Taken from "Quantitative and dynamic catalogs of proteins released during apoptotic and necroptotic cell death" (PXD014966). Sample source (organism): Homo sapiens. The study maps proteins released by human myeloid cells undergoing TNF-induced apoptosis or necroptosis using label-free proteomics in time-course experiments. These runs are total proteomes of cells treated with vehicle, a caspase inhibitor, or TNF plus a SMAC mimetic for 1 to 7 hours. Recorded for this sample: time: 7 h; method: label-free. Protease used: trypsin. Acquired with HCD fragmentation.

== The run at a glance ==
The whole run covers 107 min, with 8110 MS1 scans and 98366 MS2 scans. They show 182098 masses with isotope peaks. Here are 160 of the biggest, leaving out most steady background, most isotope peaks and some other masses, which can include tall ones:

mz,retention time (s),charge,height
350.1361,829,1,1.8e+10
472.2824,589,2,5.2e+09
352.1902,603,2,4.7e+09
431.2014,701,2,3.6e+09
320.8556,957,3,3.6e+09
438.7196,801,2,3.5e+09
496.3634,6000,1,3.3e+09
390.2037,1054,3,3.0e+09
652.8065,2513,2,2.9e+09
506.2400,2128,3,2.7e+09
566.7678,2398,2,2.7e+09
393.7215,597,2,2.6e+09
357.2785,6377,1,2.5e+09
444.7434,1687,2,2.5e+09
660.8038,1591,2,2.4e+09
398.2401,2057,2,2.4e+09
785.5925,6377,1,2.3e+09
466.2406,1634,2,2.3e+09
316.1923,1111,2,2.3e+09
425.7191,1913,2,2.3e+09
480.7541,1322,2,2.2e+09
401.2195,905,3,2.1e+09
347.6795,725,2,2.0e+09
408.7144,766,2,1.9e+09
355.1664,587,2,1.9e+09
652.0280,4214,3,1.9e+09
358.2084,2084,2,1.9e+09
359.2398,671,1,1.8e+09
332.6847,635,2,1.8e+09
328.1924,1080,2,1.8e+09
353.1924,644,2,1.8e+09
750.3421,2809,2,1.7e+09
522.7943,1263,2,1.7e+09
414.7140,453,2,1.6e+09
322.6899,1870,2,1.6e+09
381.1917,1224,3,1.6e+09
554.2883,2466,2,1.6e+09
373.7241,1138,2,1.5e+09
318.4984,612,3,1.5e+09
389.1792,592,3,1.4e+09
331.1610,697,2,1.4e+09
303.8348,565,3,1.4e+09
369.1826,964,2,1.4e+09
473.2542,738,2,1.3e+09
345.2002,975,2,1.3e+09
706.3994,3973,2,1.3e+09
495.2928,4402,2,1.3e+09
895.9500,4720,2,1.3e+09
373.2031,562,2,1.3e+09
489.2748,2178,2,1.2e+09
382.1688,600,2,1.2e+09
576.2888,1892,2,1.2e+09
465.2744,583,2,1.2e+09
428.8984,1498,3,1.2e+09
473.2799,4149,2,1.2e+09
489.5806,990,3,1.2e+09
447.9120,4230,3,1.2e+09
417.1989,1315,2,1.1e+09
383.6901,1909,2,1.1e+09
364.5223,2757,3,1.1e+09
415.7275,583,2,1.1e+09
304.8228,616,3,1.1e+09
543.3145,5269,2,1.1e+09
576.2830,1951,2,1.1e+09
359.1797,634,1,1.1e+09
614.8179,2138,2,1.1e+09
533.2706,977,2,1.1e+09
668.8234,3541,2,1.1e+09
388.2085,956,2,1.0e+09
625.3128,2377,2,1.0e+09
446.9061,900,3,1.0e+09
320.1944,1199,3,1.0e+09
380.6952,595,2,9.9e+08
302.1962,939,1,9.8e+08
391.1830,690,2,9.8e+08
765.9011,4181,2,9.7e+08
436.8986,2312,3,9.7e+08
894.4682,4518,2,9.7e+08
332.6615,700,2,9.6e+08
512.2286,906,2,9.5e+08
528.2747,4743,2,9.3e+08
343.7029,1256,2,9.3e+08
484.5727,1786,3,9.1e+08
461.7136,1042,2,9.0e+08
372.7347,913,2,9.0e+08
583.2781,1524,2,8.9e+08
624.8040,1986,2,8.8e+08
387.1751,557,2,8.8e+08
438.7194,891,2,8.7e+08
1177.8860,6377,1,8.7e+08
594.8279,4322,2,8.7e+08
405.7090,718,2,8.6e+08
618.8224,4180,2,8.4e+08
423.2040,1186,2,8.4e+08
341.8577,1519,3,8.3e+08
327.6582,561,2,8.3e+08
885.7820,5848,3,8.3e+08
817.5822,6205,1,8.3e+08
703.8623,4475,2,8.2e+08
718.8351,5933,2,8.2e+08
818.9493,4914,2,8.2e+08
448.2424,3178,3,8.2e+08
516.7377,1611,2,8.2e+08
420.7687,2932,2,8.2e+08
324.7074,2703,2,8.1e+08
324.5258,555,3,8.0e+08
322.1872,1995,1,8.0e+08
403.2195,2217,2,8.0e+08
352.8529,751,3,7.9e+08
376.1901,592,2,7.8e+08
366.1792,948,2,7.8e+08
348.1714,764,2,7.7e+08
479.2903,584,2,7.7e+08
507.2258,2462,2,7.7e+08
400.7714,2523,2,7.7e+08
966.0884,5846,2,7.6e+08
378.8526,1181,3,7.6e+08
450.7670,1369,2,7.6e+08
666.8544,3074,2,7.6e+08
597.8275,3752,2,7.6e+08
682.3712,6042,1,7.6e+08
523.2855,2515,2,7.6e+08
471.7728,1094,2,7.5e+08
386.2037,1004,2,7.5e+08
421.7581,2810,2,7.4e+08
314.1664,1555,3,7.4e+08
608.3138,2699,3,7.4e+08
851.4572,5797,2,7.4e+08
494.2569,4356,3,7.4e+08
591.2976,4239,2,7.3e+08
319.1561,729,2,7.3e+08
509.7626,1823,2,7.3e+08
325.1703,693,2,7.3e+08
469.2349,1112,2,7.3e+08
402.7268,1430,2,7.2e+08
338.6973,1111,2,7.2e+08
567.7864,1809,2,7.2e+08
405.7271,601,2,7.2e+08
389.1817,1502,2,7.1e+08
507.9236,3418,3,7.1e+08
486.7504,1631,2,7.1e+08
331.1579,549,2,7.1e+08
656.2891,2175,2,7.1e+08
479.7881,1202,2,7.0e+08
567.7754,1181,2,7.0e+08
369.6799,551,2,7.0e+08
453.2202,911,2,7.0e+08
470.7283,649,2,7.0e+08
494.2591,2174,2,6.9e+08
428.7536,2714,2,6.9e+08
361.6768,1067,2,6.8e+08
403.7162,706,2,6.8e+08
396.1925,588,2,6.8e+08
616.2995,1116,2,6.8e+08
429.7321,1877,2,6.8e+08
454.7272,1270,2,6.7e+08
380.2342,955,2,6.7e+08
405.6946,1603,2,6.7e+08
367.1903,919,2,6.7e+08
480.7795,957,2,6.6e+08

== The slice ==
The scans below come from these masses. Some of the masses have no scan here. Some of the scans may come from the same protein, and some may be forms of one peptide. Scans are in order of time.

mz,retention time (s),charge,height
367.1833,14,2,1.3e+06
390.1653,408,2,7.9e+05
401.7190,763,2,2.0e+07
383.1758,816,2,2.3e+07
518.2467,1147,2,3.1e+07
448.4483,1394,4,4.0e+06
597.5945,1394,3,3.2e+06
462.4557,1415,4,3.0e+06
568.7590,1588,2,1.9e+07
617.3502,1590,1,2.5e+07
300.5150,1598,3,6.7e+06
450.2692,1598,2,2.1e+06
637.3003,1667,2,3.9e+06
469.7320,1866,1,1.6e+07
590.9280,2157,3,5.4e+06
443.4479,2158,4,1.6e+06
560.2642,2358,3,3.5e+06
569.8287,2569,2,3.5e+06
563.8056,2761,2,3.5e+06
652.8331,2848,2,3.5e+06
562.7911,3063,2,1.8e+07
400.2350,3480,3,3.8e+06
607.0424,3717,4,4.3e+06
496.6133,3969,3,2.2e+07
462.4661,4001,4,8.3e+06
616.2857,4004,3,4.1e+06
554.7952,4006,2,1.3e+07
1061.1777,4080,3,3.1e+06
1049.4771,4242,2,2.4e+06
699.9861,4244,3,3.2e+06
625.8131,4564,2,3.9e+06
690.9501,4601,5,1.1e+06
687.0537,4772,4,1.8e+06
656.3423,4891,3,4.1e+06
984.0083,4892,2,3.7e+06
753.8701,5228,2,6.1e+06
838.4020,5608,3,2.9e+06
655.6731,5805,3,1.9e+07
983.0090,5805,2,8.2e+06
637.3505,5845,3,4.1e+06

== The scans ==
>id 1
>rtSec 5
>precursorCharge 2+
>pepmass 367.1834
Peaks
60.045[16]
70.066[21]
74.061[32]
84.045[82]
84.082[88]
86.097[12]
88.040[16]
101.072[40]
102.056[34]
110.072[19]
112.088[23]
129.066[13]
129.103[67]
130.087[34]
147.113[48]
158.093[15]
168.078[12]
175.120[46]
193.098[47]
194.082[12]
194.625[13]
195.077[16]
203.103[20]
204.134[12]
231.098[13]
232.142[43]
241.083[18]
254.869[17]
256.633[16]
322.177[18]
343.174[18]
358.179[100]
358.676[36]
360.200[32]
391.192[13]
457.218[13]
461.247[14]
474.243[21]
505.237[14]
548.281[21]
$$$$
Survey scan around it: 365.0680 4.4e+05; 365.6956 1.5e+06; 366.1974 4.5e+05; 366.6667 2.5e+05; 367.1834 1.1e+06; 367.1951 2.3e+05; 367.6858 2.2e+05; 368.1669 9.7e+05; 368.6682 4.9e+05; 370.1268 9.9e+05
Marked peaks:
60.05 → S immonium
74.06 → T immonium
84.05 → Q-NH3 immonium
101.07 → a1
112.09 → R-NH3 immonium
158.09 → a2
168.08 → b2-H2O
175.12 → y1
232.14 → y2
343.17 → y3-NH3
358.18 → prec-H2O++
360.20 → y3
461.25 → y4
548.28 → y5
Proposed sequence: QGSTQGR, high, 99%
Source protein: Flap endonuclease 1 (FEN1, P39748)

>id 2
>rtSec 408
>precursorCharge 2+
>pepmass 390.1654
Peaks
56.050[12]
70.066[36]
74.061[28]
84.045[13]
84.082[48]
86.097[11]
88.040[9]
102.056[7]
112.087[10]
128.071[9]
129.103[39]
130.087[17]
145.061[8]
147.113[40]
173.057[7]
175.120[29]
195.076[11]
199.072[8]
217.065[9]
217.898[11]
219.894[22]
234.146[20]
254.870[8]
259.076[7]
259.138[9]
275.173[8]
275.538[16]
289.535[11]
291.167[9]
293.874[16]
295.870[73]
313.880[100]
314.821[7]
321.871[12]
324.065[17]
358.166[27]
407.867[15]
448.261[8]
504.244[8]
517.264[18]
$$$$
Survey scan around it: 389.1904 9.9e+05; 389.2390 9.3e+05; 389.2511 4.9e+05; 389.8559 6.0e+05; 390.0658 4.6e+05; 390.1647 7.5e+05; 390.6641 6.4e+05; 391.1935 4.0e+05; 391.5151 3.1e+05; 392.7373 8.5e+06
Marked peaks:
70.07 → P immonium
84.05 → E-H2O immonium
84.08 → K-NH3 immonium
88.04 → D immonium
102.06 → E immonium
129.10 → y1-H2O
130.09 → y1-NH3
147.11 → y1
199.07 → b2-CH4SO
234.15 → y2
259.14 → y5++
291.17 → y3
358.17 → prec-CH4SO++
517.26 → y5
Proposed sequence: M[+15.9949]DPEGSK, high, 98%
Source protein: Glyoxalase domain-containing protein 4 (GLOD4, Q9HC38)

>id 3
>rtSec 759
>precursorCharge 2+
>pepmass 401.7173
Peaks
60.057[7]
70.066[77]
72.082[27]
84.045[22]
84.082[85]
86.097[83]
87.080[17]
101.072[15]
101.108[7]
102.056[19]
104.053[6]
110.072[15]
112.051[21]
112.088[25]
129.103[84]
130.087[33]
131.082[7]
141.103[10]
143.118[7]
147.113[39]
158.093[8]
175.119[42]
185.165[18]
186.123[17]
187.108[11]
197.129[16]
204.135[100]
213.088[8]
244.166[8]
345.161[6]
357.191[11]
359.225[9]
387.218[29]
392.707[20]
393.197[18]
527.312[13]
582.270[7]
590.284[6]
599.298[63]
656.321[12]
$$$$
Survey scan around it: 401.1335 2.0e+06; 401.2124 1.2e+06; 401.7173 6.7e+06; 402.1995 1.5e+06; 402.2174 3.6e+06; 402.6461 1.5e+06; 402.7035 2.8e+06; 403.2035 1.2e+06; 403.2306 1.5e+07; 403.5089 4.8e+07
Marked peaks:
70.07 → P immonium
72.08 → V immonium
84.08 → K-NH3 immonium
101.11 → K immonium
104.05 → M immonium
112.09 → R-NH3 immonium
129.10 → y1-H2O
130.09 → y1-NH3
147.11 → y1
186.12 → y2-H2O
187.11 → y2-NH3
204.14 → y2
213.09 → int(PD)
359.23 → a3
387.22 → b3
582.27 → b5-NH3
599.30 → b5
656.32 → b6
Proposed sequence: RVMPDGK, fairly high, 95%
Source protein: Phenylalanine--tRNA ligase beta subunit (FARSB, Q9NSD9)

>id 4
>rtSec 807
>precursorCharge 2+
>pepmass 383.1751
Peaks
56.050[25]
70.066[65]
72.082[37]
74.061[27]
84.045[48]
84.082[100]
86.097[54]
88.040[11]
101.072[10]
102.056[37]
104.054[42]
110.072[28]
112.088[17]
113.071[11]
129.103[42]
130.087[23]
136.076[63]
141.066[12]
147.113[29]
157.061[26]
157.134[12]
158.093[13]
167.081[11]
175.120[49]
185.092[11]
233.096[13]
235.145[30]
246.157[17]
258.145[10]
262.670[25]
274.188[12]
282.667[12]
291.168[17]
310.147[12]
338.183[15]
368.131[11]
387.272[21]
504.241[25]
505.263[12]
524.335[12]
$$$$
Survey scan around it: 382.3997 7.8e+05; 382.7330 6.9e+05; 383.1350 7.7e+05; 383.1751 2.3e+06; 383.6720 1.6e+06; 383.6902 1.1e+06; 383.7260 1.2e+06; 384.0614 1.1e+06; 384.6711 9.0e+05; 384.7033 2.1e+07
Marked peaks:
72.08 → V immonium
84.05 → E-H2O immonium
84.08 → K-NH3 immonium
88.04 → D immonium
102.06 → E immonium
104.05 → M immonium
129.10 → y1-H2O
130.09 → y1-NH3
147.11 → y1
233.10 → a2
291.17 → y3
505.26 → y5
Proposed sequence: MEVDSGK, fairly high, 95%
Source protein: Nesprin-3 (SYNE3, Q6ZMZ3)

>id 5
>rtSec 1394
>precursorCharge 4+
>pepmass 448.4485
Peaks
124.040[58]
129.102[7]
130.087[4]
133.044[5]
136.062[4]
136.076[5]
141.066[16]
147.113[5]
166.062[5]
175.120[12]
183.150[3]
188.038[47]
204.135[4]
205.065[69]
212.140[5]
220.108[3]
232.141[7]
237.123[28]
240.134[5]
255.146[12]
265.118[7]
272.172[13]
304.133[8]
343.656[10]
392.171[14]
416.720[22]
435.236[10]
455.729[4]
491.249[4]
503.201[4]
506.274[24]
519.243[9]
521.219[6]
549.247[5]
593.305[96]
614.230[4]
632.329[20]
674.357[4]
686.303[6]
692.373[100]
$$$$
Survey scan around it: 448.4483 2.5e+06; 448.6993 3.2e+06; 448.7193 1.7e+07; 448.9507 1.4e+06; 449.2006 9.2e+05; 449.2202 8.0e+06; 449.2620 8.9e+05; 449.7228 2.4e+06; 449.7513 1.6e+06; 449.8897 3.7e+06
Marked peaks:
133.04 → C(cam) immonium
175.12 → y1
232.14 → y2
392.17 → y3
455.73 → b8++
491.25 → b9++
503.20 → y4-H2O
521.22 → y4
Proposed sequence: VHSGERPFAC[+57.0215]EEC[+57.0215]GR, fairly high, 90%
Source protein: DNA-binding protein REPIN1 (REPIN1, Q9BWE0)
Likely co-fragmented peptide: GM[+15.9949]VSAYPR [z=2] - b2 205.07, y2 272.17, b3 304.13, y3 435.24, y4 506.27, y5 593.31, y6 692.37

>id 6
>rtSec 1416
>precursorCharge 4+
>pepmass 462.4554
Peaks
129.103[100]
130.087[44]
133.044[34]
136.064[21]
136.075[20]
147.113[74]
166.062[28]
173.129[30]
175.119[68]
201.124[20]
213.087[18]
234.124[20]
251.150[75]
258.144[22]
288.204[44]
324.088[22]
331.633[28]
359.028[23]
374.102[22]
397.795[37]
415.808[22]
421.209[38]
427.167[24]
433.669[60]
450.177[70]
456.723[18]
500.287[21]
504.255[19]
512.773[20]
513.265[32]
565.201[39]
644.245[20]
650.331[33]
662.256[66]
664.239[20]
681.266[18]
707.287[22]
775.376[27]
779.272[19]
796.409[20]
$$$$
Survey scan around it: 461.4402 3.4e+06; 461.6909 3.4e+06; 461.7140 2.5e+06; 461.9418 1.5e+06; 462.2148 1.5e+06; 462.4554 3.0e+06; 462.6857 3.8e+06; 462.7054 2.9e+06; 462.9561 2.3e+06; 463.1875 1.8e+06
Marked peaks:
133.04 → C(cam) immonium
136.08 → Y immonium
175.12 → y1
251.15 → b2
331.63 → y5++
450.18 → y3
504.26 → b9-H2O++
513.27 → b9++
565.20 → y4
644.25 → y5-H2O
662.26 → y5
Proposed sequence: IHTGERPYAC[+57.0215]PDC[+57.0215]DR, fairly high, 90%
Source protein: DNA-binding protein REPIN1 (REPIN1, Q9BWE0)

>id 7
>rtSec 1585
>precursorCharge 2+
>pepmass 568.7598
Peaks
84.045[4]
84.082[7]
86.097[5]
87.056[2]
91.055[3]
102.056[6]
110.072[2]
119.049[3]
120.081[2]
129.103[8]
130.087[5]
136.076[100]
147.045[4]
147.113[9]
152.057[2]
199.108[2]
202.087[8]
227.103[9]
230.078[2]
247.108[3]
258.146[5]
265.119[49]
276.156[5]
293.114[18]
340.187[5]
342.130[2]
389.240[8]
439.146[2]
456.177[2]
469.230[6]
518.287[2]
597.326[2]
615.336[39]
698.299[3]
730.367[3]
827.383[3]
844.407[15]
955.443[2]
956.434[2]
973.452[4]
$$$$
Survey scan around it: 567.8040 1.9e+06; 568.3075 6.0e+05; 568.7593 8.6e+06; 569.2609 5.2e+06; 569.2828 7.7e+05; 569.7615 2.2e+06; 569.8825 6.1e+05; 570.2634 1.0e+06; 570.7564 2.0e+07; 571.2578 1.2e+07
Marked peaks:
84.05 → E-H2O immonium
84.08 → K-NH3 immonium
86.10 → L/I immonium
87.06 → N immonium
102.06 → E immonium
129.10 → y1-H2O
130.09 → y1-NH3
136.08 → Y immonium
147.11 → y1
199.11 → int(PE-CO)
227.10 → int(PE)
230.08 → int(ND)
258.15 → y2-H2O
265.12 → a2
276.16 → y2
293.11 → b2
340.19 → int(PEL)
342.13 → int(DPE)
389.24 → y3
456.18 → int(ENDP)
469.23 → int(PELE)
518.29 → y4
597.33 → y5-H2O
615.34 → y5
730.37 → y6
827.38 → y7-NH3
844.41 → y7
955.44 → y8-H2O
973.45 → y8
Proposed sequence: YENDPELEK, high, 99%
Source protein: Acireductone dioxygenase (ADI1, Q9BV57)

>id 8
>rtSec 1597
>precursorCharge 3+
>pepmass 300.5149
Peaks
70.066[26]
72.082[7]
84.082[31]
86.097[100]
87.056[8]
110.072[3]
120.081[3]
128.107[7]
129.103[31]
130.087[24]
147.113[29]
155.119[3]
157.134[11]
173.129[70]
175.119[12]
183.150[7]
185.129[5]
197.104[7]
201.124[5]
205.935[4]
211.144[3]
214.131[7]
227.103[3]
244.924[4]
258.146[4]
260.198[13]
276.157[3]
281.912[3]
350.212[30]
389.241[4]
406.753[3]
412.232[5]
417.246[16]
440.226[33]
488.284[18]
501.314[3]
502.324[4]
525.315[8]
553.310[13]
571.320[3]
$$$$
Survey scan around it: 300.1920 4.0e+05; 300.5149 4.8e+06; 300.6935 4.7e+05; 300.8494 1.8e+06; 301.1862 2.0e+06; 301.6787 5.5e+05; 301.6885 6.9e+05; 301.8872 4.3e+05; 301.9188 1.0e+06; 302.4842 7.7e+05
Marked peaks:
70.07 → P immonium
84.08 → K-NH3 immonium
86.10 → L/I immonium
129.10 → y1-H2O
130.09 → y1-NH3
147.11 → y1
173.13 → a2
201.12 → b2
214.13 → int(GR)
227.10 → int(PE)
258.15 → b3
260.20 → y2
350.21 → y6++
389.24 → y3
406.75 → y7++
440.23 → int(GRPE)
Proposed sequence: SIGRPELK, high, 99%
Source protein: Pirin (PIR, O00625)

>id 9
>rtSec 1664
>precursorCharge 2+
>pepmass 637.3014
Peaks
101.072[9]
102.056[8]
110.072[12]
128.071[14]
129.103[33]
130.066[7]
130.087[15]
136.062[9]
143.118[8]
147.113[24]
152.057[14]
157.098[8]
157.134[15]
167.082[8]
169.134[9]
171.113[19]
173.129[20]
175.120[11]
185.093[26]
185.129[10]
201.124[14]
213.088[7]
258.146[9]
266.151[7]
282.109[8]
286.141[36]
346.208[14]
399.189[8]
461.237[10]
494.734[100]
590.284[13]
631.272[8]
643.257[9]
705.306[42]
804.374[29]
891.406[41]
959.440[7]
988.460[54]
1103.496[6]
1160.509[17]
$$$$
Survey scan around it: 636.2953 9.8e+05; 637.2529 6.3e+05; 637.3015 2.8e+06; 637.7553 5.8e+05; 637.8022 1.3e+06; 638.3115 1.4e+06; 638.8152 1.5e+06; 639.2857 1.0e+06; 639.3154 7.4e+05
Marked peaks:
101.07 → Q immonium
102.06 → E immonium
129.10 → y1-H2O
130.09 → y1-NH3
143.12 → a2
147.11 → y1
157.10 → int(PS-CO)
167.08 → int(PS-H2O)
171.11 → b2
185.09 → int(PS)
213.09 → int(DP)
258.15 → a3
286.14 → b3
346.21 → y3
399.19 → int(DPSV)
461.24 → y4
494.73 → y9++
590.28 → y5
643.26 → int(PSVDED)
705.31 → y6
804.37 → y7
891.41 → y8
988.46 → y9
1103.50 → y10
1160.51 → y11
Proposed sequence: IGDPSVDEDAQK, high, 99%
Source protein: Nesprin-3 (SYNE3, Q6ZMZ3)

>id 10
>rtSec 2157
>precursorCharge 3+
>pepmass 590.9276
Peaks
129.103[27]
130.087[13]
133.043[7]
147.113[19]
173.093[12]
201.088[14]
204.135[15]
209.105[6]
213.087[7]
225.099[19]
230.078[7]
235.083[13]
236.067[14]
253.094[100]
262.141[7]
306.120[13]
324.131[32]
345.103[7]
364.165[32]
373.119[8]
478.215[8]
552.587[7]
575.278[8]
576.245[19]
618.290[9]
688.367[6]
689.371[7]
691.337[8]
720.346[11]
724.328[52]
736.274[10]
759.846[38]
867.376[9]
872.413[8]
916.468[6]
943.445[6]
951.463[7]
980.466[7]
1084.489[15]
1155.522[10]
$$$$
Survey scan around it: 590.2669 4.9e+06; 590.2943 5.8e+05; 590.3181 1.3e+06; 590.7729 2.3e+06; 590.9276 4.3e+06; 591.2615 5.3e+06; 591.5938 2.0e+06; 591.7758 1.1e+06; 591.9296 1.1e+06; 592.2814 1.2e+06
Marked peaks:
129.10 → y1-H2O
130.09 → y1-NH3
133.04 → C(cam) immonium
147.11 → y1
204.14 → y2
209.11 → int(HA)
213.09 → int(PD)
225.10 → a2
235.08 → b2-H2O
253.09 → b2
306.12 → b3-H2O
324.13 → b3
364.17 → y3
373.12 → int(C[+57.0215]PD)
552.59 → y14+++
576.25 → y5
618.29 → y10++
724.33 → y12++
736.27 → y6
759.85 → y13++
Proposed sequence: DHAPDRPFVC[+57.0215]PDC[+57.0215]GK, high, 99%
Source protein: DNA-binding protein REPIN1 (REPIN1, Q9BWE0)

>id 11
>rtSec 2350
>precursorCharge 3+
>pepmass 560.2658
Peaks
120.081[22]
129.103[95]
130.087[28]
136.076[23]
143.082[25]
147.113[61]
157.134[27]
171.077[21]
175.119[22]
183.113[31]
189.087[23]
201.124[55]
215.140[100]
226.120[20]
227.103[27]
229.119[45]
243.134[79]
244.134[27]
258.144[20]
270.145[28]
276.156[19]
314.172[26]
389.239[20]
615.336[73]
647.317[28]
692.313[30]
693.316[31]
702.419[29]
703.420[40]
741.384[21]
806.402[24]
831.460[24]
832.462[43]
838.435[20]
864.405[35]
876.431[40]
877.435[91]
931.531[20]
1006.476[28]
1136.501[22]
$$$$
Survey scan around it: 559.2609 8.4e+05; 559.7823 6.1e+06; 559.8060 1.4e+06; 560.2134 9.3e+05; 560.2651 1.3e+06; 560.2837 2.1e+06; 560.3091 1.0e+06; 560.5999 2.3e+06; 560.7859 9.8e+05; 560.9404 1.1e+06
Against scan 7, the neutral mass is about 542.27 Da heavier. Shared peaks include scan 7's y1, y2, y3 and y5.
Marked peaks:
129.10 → y1-H2O
130.09 → y1-NH3
136.08 → Y immonium
147.11 → y1
201.12 → a2
229.12 → b2
258.14 → y2-H2O
276.16 → y2
389.24 → y3
615.34 → y5
693.32 → b12-H2O++
Proposed sequence: LDADKYENDPELEK, fairly high, 90%
Source protein: Acireductone dioxygenase (ADI1, Q9BV57)

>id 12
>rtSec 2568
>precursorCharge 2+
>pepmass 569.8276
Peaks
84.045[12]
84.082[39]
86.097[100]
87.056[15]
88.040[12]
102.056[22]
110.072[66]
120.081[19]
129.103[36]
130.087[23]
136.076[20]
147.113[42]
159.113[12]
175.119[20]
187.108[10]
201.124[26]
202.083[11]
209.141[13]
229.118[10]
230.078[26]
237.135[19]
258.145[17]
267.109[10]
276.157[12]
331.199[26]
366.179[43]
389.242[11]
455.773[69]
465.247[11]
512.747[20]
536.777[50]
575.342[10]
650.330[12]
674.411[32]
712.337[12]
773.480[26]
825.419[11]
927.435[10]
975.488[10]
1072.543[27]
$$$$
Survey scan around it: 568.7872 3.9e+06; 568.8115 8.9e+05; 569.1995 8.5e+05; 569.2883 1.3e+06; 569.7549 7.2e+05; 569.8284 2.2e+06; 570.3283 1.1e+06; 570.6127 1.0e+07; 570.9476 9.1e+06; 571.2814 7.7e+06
Marked peaks:
84.05 → E-H2O immonium
84.08 → K-NH3 immonium
86.10 → L/I immonium
102.06 → E immonium
110.07 → H immonium
129.10 → y1-H2O
130.09 → y1-NH3
147.11 → y1
159.11 → int(VS-CO)
187.11 → int(VS)
201.12 → a2
209.14 → int(HV-CO)
229.12 → b2
237.14 → int(HV)
258.15 → y2-H2O
267.11 → int(EH)
276.16 → y2
366.18 → b3
389.24 → y3
455.77 → y8++
465.25 → b4
575.34 → y5
674.41 → y6
773.48 → y7
Proposed sequence: VEHVVSVLEK, high, 99%
Source protein: UDP-glucose:glycoprotein glucosyltransferase 1 (UGGT1, Q9NYU2)

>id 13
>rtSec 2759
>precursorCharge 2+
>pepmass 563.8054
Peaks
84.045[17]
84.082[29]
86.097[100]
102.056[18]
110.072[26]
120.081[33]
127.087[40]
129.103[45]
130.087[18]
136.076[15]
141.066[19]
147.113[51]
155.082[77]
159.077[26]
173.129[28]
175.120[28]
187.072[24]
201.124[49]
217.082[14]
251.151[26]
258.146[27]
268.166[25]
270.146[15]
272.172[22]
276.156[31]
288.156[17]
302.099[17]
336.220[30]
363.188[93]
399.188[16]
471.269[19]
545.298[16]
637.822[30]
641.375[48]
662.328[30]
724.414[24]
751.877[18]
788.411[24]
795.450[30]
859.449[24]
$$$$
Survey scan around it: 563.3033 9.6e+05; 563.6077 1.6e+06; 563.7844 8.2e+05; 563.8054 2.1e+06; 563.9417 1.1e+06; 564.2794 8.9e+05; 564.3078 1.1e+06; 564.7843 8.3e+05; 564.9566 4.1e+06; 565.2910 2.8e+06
Marked peaks:
84.05 → Q-NH3 immonium
86.10 → L/I immonium
127.09 → a2
155.08 → b2
175.12 → y1
268.17 → b3
272.17 → y2
471.27 → y4
641.38 → y6
724.41 → y7-CH4SO
788.41 → y7
795.45 → y8-CH4SO
859.45 → y8
Proposed sequence: GPLAM[+15.9949]GLAQPR, high, 99%
Source protein: DNA-binding protein REPIN1 (REPIN1, Q9BWE0)

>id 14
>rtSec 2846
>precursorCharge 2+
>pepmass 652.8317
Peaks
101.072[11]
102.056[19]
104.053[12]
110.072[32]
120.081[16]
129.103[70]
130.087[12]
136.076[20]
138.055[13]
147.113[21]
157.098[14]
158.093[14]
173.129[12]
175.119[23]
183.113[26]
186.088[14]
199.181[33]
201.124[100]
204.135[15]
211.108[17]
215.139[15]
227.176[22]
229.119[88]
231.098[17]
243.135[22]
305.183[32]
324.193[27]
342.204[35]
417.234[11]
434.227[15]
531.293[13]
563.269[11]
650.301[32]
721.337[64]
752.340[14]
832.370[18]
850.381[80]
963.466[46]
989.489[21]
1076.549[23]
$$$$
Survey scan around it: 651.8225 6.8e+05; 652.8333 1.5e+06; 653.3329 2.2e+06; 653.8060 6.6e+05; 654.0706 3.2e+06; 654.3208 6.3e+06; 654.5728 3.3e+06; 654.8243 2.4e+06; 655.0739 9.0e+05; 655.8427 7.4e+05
Marked peaks:
102.06 → a1
129.10 → y1-H2O
130.09 → y1-NH3
147.11 → y1
199.18 → int(LL-CO)
201.12 → a2
204.14 → y2
211.11 → b2-H2O
215.14 → int(LE-CO)
227.18 → int(LL)
229.12 → b2
231.10 → int(ET)
243.14 → int(LE)
305.18 → y3
324.19 → b3-H2O
342.20 → b3
434.23 → y4
563.27 → y5
650.30 → y6
721.34 → y7
832.37 → y8-H2O
850.38 → y8
963.47 → y9
1076.55 → y10
Proposed sequence: EVLLEASEETGK, high, 99%
Source protein: Unconventional prefoldin RPB5 interactor 1 (URI1, O94763)

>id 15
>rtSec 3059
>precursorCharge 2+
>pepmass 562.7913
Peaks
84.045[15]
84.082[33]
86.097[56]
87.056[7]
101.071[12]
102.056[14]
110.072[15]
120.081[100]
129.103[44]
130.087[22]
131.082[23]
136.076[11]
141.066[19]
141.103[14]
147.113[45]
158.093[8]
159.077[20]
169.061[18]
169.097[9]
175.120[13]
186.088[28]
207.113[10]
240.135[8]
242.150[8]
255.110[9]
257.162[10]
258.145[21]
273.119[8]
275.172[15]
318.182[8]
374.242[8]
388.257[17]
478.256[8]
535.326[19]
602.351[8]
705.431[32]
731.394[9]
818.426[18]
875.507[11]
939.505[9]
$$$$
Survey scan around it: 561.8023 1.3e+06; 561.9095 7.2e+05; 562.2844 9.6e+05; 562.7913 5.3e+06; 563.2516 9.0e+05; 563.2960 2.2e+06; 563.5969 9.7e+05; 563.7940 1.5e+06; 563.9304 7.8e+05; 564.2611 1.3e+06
Marked peaks:
84.05 → Q-NH3 immonium
84.08 → K-NH3 immonium
86.10 → L/I immonium
87.06 → N immonium
101.07 → Q immonium
120.08 → F immonium
129.10 → y1-H2O
130.09 → y1-NH3
147.11 → y1
158.09 → a2
169.06 → b2-NH3
186.09 → b2
242.15 → int(LQ)
255.11 → b3-H2O
257.16 → y2-H2O
258.15 → y2-NH3
273.12 → b3
275.17 → y2
318.18 → int(GLF)
388.26 → y3
535.33 → y4
705.43 → y6
875.51 → y8-CH4SO
939.51 → y8
Proposed sequence: ANSM[+15.9949]GLFLQK, high, 99%
Source protein: Squalene synthase (FDFT1, P37268)

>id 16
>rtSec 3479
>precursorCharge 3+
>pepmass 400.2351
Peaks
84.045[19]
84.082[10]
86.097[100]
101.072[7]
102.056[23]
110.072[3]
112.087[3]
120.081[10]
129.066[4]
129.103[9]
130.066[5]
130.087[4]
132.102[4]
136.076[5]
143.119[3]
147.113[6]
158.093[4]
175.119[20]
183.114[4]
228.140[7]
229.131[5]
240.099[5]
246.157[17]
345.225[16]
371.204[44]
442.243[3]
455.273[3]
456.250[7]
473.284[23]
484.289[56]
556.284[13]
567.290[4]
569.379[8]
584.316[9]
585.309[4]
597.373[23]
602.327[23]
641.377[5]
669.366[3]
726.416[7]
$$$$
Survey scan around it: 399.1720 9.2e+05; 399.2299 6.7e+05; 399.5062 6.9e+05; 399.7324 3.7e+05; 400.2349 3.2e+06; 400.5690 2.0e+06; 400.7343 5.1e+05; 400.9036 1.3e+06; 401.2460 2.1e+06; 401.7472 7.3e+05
Marked peaks:
84.05 → E-H2O immonium
86.10 → L/I immonium
101.07 → Q immonium
102.06 → E immonium
112.09 → R-NH3 immonium
158.09 → y1-NH3
175.12 → y1
229.13 → y2-NH3
246.16 → y2
345.23 → y3
371.20 → b3
455.27 → y4-H2O
473.28 → y4
484.29 → b4
569.38 → a5
584.32 → y5-H2O
597.37 → b5
602.33 → y5
726.42 → b6
Proposed sequence: RVDLLEQVAR, high, 99%
Source protein: Nesprin-3 (SYNE3, Q6ZMZ3)

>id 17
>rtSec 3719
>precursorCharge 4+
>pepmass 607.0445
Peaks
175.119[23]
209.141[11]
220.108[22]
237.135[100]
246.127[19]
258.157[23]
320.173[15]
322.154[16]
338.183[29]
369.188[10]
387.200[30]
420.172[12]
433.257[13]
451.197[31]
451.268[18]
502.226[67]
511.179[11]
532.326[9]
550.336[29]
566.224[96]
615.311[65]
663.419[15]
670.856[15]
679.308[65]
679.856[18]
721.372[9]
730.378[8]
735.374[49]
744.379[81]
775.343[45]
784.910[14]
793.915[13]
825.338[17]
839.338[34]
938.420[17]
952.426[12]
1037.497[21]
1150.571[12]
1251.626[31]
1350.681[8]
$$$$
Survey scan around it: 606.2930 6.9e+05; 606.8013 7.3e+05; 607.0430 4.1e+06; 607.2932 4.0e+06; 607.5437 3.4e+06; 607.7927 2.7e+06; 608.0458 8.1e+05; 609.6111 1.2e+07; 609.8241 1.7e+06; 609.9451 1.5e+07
Marked peaks:
175.12 → y1
209.14 → a2
237.14 → b2
258.16 → y2-CH4SO
320.17 → b3-H2O
322.15 → y2
338.18 → b3
387.20 → y3-CH4SO
420.17 → y6++
433.26 → b4-H2O
451.20 → y3
451.27 → b4
502.23 → y4-CH4SO
511.18 → int(HDEE)
532.33 → b5-H2O
550.34 → b5
566.22 → y4
615.31 → y5-CH4SO
663.42 → b6
670.86 → b12-H2O++
679.31 → y5
679.86 → b12++
735.37 → b13-H2O++
744.38 → b13++
775.34 → y6-CH4SO
784.91 → b14-H2O++
793.92 → b14++
839.34 → y6
Proposed sequence: VHTIVISVQHDEEVC[+57.0215]LDEM[+15.9949]R, high, 99%
Source protein: S-adenosylmethionine synthase isoform type-2 (MAT2A, P31153)

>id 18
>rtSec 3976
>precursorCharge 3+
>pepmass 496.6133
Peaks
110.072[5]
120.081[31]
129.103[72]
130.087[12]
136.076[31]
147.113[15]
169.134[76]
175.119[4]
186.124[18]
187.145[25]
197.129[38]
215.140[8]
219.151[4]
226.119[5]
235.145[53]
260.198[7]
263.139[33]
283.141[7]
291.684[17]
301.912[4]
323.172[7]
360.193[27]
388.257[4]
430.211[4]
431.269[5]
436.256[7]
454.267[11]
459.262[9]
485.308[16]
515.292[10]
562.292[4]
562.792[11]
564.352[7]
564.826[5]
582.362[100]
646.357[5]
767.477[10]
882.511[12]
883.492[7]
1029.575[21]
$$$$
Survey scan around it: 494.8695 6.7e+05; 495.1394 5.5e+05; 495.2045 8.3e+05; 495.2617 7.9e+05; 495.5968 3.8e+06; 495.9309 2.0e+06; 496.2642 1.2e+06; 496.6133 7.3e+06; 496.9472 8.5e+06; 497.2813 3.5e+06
Marked peaks:
120.08 → F immonium
129.10 → y1-H2O
130.09 → y1-NH3
136.08 → Y immonium
147.11 → y1
169.13 → a2
186.12 → int(GK)
197.13 → b2
226.12 → int(PQ)
235.15 → int(VY-CO)
260.20 → y2
263.14 → int(VY)
291.68 → y5++
323.17 → int(PPQ)
360.19 → b3
388.26 → y3
431.27 → a4
436.26 → int(PPQL)
459.26 → b4
485.31 → y4
515.29 → y9++
564.83 → y10++
582.36 → y5
646.36 → y11++
767.48 → y7
882.51 → y8
1029.58 → y9
Proposed sequence: PVYVFDGKPPQLK, high, 99%
Source protein: Flap endonuclease 1 (FEN1, P39748)

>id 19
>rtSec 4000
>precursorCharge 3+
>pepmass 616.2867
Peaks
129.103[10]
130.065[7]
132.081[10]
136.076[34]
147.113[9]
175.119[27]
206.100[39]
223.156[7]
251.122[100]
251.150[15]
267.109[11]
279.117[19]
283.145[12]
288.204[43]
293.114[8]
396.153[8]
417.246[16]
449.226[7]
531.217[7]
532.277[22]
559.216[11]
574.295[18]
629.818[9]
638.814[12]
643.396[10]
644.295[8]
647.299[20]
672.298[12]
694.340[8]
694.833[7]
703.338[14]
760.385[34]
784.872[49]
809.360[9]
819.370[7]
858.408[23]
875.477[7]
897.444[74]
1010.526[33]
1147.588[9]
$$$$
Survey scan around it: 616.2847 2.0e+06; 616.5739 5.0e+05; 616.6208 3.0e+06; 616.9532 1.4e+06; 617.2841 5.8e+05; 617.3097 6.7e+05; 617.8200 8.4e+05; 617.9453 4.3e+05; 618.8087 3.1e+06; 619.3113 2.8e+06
Marked peaks:
136.08 → Y immonium
175.12 → y1
223.16 → int(HL-CO)
251.12 → a2
251.15 → int(HL)
267.11 → int(EH)
279.12 → b2
288.20 → y2
293.11 → int(YE)
396.15 → int(EEH)
417.25 → y3
449.23 → y7++
532.28 → y4
559.22 → int(YEEH)
574.30 → y9++
629.82 → y10-H2O++
638.81 → y10++
647.30 → y5
694.34 → y11-H2O++
694.83 → y11-NH3++
703.34 → y11++
760.39 → y6
784.87 → y12++
858.41 → y13++
897.44 → y7
1010.53 → y8
1147.59 → y9
Proposed sequence: MFYEEHLHLDDEIR, high, 99%
Source protein: Acireductone dioxygenase (ADI1, Q9BV57)

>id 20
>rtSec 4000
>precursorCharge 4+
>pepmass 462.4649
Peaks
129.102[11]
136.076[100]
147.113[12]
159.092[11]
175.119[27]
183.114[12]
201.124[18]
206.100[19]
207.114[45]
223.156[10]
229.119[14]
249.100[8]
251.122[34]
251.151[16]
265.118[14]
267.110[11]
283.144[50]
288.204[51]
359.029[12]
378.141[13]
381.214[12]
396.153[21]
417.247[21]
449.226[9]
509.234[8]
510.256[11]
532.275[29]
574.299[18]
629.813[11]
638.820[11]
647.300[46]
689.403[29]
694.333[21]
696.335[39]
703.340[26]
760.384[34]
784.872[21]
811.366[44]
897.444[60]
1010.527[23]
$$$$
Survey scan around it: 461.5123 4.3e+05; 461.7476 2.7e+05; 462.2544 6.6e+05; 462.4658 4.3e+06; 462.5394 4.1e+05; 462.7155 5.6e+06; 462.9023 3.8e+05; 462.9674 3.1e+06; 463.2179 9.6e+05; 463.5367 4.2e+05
The same neutral mass as scan 19, at another charge and at about the same time. The peaks in common include that scan's y6, y7, y7++, y8, y9++, y10++, y11++ and y12++.
Marked peaks:
136.08 → Y immonium
175.12 → y1
201.12 → int(LD-CO)
223.16 → int(HL-CO)
229.12 → int(LD)
249.10 → int(EH-H2O)
251.12 → a2
251.15 → int(HL)
267.11 → int(EH)
288.20 → y2
378.14 → int(EEH-H2O)
396.15 → int(EEH)
417.25 → y3
449.23 → y7++
509.23 → int(EEHL)
532.28 → y4
574.30 → y9++
629.81 → y10-H2O++
638.82 → y10++
647.30 → y5
694.33 → y11-H2O++
703.34 → y11++
760.38 → y6
784.87 → y12++
897.44 → y7
1010.53 → y8
Proposed sequence: MFYEEHLHLDDEIR, high, 99%
Source protein: Acireductone dioxygenase (ADI1, Q9BV57)

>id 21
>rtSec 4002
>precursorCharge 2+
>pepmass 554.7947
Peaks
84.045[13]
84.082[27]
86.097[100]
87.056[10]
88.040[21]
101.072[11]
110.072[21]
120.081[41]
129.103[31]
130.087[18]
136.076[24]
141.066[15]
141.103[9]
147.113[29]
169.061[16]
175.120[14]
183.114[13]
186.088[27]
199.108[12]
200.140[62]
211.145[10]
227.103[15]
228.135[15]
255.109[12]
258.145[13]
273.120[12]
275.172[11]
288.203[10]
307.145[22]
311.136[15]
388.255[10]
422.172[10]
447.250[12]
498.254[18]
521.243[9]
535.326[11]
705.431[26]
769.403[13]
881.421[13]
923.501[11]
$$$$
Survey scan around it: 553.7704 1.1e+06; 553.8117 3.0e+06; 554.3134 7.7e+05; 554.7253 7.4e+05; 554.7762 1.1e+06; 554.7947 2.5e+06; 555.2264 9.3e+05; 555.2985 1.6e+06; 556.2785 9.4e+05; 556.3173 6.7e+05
Against scan 15, this peptide measures about 15.99 Da lighter. Recurring here: that scan's b2, b3, y1, y2, y3, y4 and y6. Moved by the same mass: scan 15's y8 to 923.50.
Marked peaks:
84.05 → Q-NH3 immonium
84.08 → K-NH3 immonium
86.10 → L/I immonium
87.06 → N immonium
101.07 → Q immonium
120.08 → F immonium
129.10 → y1-H2O
130.09 → y1-NH3
147.11 → y1
169.06 → b2-NH3
186.09 → b2
255.11 → b3-H2O
258.15 → y2-NH3
273.12 → b3
275.17 → y2
388.26 → y3
535.33 → y4
705.43 → y6
923.50 → y8
Proposed sequence: ANSMGLFLQK, high, 99%
Source protein: Squalene synthase (FDFT1, P37268)

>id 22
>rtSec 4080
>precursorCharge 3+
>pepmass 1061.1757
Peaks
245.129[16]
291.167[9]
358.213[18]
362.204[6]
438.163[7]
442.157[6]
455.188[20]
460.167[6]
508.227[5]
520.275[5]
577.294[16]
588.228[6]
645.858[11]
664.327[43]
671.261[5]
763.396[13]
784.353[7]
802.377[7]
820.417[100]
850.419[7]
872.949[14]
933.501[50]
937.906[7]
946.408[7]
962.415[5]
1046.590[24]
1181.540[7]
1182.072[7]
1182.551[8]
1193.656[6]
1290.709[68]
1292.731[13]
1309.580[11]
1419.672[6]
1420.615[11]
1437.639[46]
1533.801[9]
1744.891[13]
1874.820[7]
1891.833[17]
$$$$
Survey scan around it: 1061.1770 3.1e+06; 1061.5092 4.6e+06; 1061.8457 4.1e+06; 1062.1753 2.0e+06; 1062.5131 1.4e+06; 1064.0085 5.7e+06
Marked peaks:
245.13 → int(PF)
291.17 → y3
358.21 → int(PFL)
362.20 → y4
442.16 → b5-H2O
455.19 → int(PNGGE)
460.17 → b5
508.23 → int(QNHQ)
520.28 → y6
577.29 → y7
588.23 → b6
645.86 → y14++
664.33 → y8
671.26 → b7-H2O
763.40 → y9
784.35 → b8-H2O
820.42 → y10
872.95 → y19++
933.50 → y11
937.91 → b18-NH3++
946.41 → b18++
1046.59 → y12
1182.07 → y24-NH3++
1193.66 → y13
1290.71 → y14
1309.58 → b12
1420.62 → b13-NH3
1437.64 → b13
1533.80 → y17
1744.89 → y19
1891.83 → b18
Proposed sequence: AGDSEQTLQNHQQPNGGEPFLIGVSGGTASGK, high, 99%
Source protein: Uridine-cytidine kinase 2 (UCK2, Q9BZX2)

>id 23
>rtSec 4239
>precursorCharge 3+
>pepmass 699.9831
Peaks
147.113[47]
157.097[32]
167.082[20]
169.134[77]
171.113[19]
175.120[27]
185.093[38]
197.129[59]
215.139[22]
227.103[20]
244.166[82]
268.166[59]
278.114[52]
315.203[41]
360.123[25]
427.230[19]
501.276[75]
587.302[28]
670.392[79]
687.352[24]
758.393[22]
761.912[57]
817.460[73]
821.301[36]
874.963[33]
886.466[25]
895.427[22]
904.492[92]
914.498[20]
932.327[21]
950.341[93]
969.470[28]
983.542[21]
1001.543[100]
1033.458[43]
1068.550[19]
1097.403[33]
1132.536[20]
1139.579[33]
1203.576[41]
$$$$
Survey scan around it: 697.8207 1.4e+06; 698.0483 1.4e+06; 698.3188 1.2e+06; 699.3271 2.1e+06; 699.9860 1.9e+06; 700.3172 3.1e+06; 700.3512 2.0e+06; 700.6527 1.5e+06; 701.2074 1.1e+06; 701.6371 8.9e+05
Marked peaks:
147.11 → y1
157.10 → int(PS-CO)
167.08 → int(PS-H2O)
171.11 → int(VA)
185.09 → int(PS)
244.17 → y2
268.17 → int(VAP)
315.20 → y3
360.12 → int(PDM[+15.9949])
501.28 → y10++
670.39 → y7
817.46 → y8
821.30 → b8
904.49 → y9
932.33 → b9-H2O
950.34 → b9
983.54 → y10-H2O
1001.54 → y10
1097.40 → b10
Proposed sequence: APDM[+15.9949]SSSEEFPSFGAQVAPK, fairly high, 90%
Source protein: Vigilin (HDLBP, Q00341)

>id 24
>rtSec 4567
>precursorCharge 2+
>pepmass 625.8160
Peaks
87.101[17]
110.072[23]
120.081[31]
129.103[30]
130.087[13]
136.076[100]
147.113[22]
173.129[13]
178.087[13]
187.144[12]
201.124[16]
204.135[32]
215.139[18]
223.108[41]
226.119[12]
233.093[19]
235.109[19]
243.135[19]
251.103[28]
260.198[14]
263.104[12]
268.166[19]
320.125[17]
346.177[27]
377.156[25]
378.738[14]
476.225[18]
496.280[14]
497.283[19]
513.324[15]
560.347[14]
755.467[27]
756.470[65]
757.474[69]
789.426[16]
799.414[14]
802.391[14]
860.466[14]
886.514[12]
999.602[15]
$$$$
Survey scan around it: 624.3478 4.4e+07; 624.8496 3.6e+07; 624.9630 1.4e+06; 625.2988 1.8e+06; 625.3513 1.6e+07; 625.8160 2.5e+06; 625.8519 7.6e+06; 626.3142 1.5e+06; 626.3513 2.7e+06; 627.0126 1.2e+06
Marked peaks:
120.08 → F immonium
235.11 → a2
263.10 → b2
320.13 → b3
789.43 → y6
860.47 → y7
Proposed sequence: DFGAAFEPLQR, fairly high, 90%
Source protein: Nesprin-3 (SYNE3, Q6ZMZ3)

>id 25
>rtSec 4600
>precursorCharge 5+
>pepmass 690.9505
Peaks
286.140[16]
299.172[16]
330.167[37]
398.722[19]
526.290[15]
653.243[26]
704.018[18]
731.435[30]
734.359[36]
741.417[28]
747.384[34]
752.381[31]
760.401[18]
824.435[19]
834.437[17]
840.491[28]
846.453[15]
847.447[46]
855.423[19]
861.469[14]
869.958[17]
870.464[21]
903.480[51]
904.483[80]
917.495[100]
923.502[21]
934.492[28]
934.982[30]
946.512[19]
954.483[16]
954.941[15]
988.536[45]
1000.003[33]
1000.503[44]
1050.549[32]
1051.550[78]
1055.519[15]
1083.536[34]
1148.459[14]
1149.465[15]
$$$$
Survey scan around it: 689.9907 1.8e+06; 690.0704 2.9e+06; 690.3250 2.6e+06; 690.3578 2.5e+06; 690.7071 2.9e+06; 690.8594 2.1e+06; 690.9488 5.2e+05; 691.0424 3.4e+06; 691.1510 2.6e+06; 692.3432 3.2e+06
Marked peaks:
299.17 → b3
752.38 → y20+++
834.44 → y14++
855.42 → b8
869.96 → y15++
870.46 → y15++ iso1
934.49 → y16++
1000.00 → y17++
1000.50 → y17++ iso1
1055.52 → y18-NH3++
1083.54 → b10
Proposed sequence: LQGLQEEGLDLGAQMEAARPLVQENPNHQHK, fairly high, 90%
Source protein: Nesprin-3 (SYNE3, Q6ZMZ3)

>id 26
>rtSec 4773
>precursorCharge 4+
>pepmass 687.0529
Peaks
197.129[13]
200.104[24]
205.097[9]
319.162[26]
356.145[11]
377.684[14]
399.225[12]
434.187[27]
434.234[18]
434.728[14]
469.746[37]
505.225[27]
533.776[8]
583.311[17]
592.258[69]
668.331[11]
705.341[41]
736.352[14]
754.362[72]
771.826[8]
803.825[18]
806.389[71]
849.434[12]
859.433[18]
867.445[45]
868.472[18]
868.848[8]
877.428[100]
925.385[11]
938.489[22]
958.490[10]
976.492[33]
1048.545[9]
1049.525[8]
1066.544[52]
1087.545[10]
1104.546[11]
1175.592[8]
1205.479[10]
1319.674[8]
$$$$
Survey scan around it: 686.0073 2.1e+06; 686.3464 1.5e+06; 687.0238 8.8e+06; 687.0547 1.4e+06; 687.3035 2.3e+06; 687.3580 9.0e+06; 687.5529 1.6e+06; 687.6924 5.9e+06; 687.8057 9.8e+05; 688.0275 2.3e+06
Marked peaks:
205.10 → b2
771.83 → y15-CH4SO++
803.83 → y15++
Proposed sequence: GFETVSYLLEGGSM[+15.9949]AHEDFC[+57.0215]GHTGK, low, 60%
Source protein: Pirin (PIR, O00625), if the peptide is right

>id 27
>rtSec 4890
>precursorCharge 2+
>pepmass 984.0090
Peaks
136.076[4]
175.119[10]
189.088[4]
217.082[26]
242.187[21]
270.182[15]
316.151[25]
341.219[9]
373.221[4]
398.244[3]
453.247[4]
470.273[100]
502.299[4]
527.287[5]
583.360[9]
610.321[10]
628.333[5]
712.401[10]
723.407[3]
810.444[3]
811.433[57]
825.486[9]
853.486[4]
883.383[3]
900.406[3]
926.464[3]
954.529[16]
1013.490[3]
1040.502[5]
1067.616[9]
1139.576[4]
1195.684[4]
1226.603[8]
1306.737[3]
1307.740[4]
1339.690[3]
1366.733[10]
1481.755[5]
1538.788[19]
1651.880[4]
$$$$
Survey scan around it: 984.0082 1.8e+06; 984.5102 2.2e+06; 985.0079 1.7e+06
Marked peaks:
175.12 → y1
189.09 → a2
217.08 → b2
270.18 → int(VIG)
316.15 → b3
373.22 → y3
453.25 → y4-NH3
470.27 → y4
583.36 → y5
712.40 → y6
825.49 → y7
883.38 → b9-NH3
900.41 → b9
954.53 → y8
1013.49 → b10
1067.62 → y9
1195.68 → y10
1366.73 → y12
1481.76 → y13
1538.79 → y14
1651.88 → y15
Proposed sequence: SEVIGDGNQIEIEIPPTR, high, 99%
Source protein: Phenylalanine--tRNA ligase beta subunit (FARSB, Q9NSD9)

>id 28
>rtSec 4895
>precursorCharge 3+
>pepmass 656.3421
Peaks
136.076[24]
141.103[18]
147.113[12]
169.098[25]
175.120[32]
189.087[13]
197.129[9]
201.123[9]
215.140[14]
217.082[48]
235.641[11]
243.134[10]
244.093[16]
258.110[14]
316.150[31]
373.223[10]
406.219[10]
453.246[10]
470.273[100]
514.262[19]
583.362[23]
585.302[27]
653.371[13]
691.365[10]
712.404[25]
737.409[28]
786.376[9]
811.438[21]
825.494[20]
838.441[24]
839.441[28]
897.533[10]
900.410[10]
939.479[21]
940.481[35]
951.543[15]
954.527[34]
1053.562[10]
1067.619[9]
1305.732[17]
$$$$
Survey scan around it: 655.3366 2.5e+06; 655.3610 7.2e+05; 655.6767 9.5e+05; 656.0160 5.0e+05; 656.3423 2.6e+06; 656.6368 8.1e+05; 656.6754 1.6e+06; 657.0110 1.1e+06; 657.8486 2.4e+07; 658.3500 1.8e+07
The same neutral mass as scan 27, in a different charge state and at about the same time. The peaks in common include that scan's y1, y3, y4, y5, y6, y7, y8 and y9.
Marked peaks:
175.12 → y1
189.09 → a2
215.14 → int(IE-CO)
217.08 → b2
235.64 → y4++
243.13 → int(IE)
316.15 → b3
373.22 → y3
453.25 → y4-NH3
470.27 → y4
583.36 → y5
712.40 → y6
825.49 → y7
900.41 → b9
940.48 → y17++
954.53 → y8
1067.62 → y9
Proposed sequence: SEVIGDGNQIEIEIPPTR, high, 99%
Source protein: Phenylalanine--tRNA ligase beta subunit (FARSB, Q9NSD9)

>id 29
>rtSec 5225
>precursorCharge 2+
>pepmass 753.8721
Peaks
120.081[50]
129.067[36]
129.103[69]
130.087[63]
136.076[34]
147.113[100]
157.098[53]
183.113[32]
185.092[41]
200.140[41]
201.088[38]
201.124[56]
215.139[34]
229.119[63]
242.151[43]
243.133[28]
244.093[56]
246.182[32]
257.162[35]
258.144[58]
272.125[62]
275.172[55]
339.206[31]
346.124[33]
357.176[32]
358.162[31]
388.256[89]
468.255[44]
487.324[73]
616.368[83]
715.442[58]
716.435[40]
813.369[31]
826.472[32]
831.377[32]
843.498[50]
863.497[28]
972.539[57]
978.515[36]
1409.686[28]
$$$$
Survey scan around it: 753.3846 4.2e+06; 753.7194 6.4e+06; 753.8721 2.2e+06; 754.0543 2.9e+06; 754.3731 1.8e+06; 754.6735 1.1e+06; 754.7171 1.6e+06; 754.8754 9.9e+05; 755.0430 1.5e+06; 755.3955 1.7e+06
Marked peaks:
120.08 → F immonium
129.10 → y1-H2O
130.09 → y1-NH3
147.11 → y1
157.10 → a2
185.09 → b2
246.18 → y2
346.12 → int(TED)
358.16 → int(IED)
863.50 → y7
978.52 → y8
1409.69 → y12
Proposed sequence: PSNTEDFIEDIVK, high, 99%
Source protein: ATP-dependent DNA helicase Q1 (RECQL, P46063)

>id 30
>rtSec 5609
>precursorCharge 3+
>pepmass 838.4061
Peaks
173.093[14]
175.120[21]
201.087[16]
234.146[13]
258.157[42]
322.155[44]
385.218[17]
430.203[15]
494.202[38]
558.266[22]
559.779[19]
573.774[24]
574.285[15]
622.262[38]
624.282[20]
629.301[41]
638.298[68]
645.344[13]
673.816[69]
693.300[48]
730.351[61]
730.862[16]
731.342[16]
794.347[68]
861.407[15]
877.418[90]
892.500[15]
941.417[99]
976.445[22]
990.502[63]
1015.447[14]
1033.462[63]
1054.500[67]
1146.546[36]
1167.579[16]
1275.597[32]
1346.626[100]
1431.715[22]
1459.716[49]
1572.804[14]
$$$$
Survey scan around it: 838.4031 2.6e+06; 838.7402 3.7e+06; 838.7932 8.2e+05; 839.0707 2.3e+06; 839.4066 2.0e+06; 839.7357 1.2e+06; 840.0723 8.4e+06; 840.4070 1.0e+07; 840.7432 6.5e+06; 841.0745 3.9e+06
Marked peaks:
173.09 → int(TA)
175.12 → y1
201.09 → int(EA)
258.16 → a2
322.16 → y2
385.22 → b3
430.20 → y4-CH4SO
494.20 → y4
558.27 → y5-CH4SO
573.77 → b10++
622.26 → y5
629.30 → b11-H2O++
638.30 → b11++
645.34 → b5
673.82 → b12++
693.30 → y6
730.35 → b13++
794.35 → y7
861.41 → b7
877.42 → y8-CH4SO
941.42 → y8
976.45 → b8
990.50 → y9-CH4SO
1015.45 → b9-H2O
1033.46 → b9
1054.50 → y9
1146.55 → b10
1167.58 → y10
1275.60 → b11
1346.63 → b12
1431.72 → a13
1459.72 → b13
1572.80 → b14
Proposed sequence: ERVPYTDDGLEAIIFTAQGDM[+15.9949]R, high, 99%
Source protein: Replication factor C subunit 2 (RFC2, P35250)

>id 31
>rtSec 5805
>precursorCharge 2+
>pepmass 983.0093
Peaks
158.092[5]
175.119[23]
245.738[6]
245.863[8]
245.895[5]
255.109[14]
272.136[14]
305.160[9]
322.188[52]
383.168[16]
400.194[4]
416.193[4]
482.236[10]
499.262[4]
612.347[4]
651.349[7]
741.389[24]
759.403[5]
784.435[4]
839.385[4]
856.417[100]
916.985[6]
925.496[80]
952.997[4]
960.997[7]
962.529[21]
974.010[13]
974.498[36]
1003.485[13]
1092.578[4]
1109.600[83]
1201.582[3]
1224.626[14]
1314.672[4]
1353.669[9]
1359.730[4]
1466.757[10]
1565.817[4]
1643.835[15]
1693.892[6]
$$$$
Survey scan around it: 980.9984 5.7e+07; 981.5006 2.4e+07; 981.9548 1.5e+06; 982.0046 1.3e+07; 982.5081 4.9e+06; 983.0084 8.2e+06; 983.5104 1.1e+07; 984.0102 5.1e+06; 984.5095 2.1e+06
Marked peaks:
158.09 → y1-NH3
175.12 → y1
255.11 → b2-NH3
272.14 → b2
305.16 → y2-NH3
322.19 → y2
383.17 → b3-NH3
400.19 → b3
482.24 → b4-NH3
499.26 → b4
612.35 → b5
651.35 → y5
741.39 → b6
839.39 → b7-NH3
856.42 → b7
916.99 → y15-NH3++
925.50 → y15++
962.53 → y8
974.01 → prec-H2O++
974.50 → prec-NH3++
1003.49 → b8
1092.58 → y9-NH3
1109.60 → y9
1201.58 → b10
1224.63 → y10
1314.67 → b11
1353.67 → y11
1466.76 → y12
1565.82 → y13
1643.84 → b14
1693.89 → y14
Proposed sequence: DRQVLEDFPTISLEFR, high, 99%
Source protein: Squalene synthase (FDFT1, P37268)

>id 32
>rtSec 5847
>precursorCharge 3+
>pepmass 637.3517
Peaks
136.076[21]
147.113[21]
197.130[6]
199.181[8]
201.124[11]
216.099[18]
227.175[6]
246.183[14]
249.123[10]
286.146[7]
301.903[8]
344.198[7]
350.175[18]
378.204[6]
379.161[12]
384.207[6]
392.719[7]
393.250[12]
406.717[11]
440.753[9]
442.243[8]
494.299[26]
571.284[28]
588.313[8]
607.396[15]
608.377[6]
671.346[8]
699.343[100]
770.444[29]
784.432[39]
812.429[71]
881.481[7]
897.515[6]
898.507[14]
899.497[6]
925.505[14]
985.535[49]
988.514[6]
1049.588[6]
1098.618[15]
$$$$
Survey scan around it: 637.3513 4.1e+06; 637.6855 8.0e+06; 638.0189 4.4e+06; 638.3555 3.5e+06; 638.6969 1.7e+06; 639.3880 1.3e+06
Marked peaks:
136.08 → Y immonium
147.11 → y1
197.13 → y3++
199.18 → int(IL-CO)
201.12 → int(LS)
216.10 → int(SQ)
227.18 → int(IL)
246.18 → y2
249.12 → int(TF)
286.15 → b5++
350.18 → b6++
378.20 → int(YIT)
379.16 → int(SQY)
393.25 → y3
406.72 → b7++
440.75 → y7-H2O++
442.24 → b4
494.30 → y4
571.28 → b5
671.35 → a6
699.34 → b6
770.44 → y6
784.43 → a7
812.43 → b7
881.48 → y7-NH3
897.52 → a8
898.51 → y7
925.51 → b8
985.54 → y8
1098.62 → y9
Proposed sequence: GRDLEQILSQYITFVK, high, 99%
Source protein: Uridine-cytidine kinase 2 (UCK2, Q9BZX2)

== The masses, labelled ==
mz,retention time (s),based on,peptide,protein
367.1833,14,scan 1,QGSTQGR,FEN1
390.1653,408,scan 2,M[+15.9949]DPEGSK,GLOD4
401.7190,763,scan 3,RVMPDGK,FARSB
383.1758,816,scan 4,MEVDSGK,SYNE3
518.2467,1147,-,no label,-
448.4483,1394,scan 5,VHSGERPFAC[+57.0215]EEC[+57.0215]GR,REPIN1
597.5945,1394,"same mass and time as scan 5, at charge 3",VHSGERPFAC[+57.0215]EEC[+57.0215]GR,REPIN1
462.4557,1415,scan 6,IHTGERPYAC[+57.0215]PDC[+57.0215]DR,REPIN1
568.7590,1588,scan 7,YENDPELEK,ADI1
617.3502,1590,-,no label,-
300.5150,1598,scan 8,SIGRPELK,PIR
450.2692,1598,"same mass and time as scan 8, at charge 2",SIGRPELK,PIR
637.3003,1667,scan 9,IGDPSVDEDAQK,SYNE3
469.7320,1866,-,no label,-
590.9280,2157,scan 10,DHAPDRPFVC[+57.0215]PDC[+57.0215]GK,REPIN1
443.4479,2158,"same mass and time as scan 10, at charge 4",DHAPDRPFVC[+57.0215]PDC[+57.0215]GK,REPIN1
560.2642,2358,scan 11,LDADKYENDPELEK,ADI1
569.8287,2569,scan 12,VEHVVSVLEK,UGGT1
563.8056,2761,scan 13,GPLAM[+15.9949]GLAQPR,REPIN1
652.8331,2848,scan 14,EVLLEASEETGK,URI1
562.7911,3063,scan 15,ANSM[+15.9949]GLFLQK,FDFT1
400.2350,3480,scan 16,RVDLLEQVAR,SYNE3
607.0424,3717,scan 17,VHTIVISVQHDEEVC[+57.0215]LDEM[+15.9949]R,MAT2A
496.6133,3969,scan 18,PVYVFDGKPPQLK,FEN1
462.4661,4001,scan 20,MFYEEHLHLDDEIR,ADI1
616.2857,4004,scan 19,MFYEEHLHLDDEIR,ADI1
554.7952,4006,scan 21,ANSMGLFLQK,FDFT1
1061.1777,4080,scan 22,AGDSEQTLQNHQQPNGGEPFLIGVSGGTASGK,UCK2
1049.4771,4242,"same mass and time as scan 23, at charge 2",APDM[+15.9949]SSSEEFPSFGAQVAPK,HDLBP
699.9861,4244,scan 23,APDM[+15.9949]SSSEEFPSFGAQVAPK,HDLBP
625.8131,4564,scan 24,DFGAAFEPLQR,SYNE3
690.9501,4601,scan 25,LQGLQEEGLDLGAQMEAARPLVQENPNHQHK,SYNE3
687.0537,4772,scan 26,GFETVSYLLEGGSM[+15.9949]AHEDFC[+57.0215]GHTGK (uncertain),"PIR, if the peptide is right"
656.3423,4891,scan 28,SEVIGDGNQIEIEIPPTR,FARSB
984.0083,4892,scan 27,SEVIGDGNQIEIEIPPTR,FARSB
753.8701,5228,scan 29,PSNTEDFIEDIVK,RECQL
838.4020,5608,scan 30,ERVPYTDDGLEAIIFTAQGDM[+15.9949]R,RFC2
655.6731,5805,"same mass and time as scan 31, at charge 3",DRQVLEDFPTISLEFR,FDFT1
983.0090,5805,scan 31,DRQVLEDFPTISLEFR,FDFT1
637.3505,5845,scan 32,GRDLEQILSQYITFVK,UCK2

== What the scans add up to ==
- Scans 1 and 18: 2 peptides of Flap endonuclease 1 (FEN1, P39748). These scans cover residues 81-93 and 333-339 of its 380 residues.
- Scans 3, 27 and 28: 2 peptides of Phenylalanine--tRNA ligase beta subunit (FARSB, Q9NSD9). These scans cover residues 98-104 and 338-355 of its 589 residues.
- Scans 4, 9, 16, 24 and 25: 5 peptides of Nesprin-3 (SYNE3, Q6ZMZ3). These scans cover residues 184-195, 211-220, 552-562, 591-621 and 759-765 of its 975 residues.
- Scans 5, 6, 10 and 13: 4 peptides of DNA-binding protein REPIN1 (REPIN1, Q9BWE0). These scans cover residues 8-18, 424-438, 452-466 and 508-522 of its 567 residues.
- Scans 7, 11, 19 and 20: 3 peptides of Acireductone dioxygenase (ADI1, Q9BV57). These scans cover residues 41-54 and 83-96 of its 179 residues.
- Scans 15, 21 and 31: 2 peptides of Squalene synthase (FDFT1, P37268). These scans cover residues 118-133 and 204-213 of its 417 residues.
- Scans 22 and 32: 2 peptides of Uridine-cytidine kinase 2 (UCK2, Q9BZX2). These scans cover residues 2-33 and 175-190 of its 261 residues.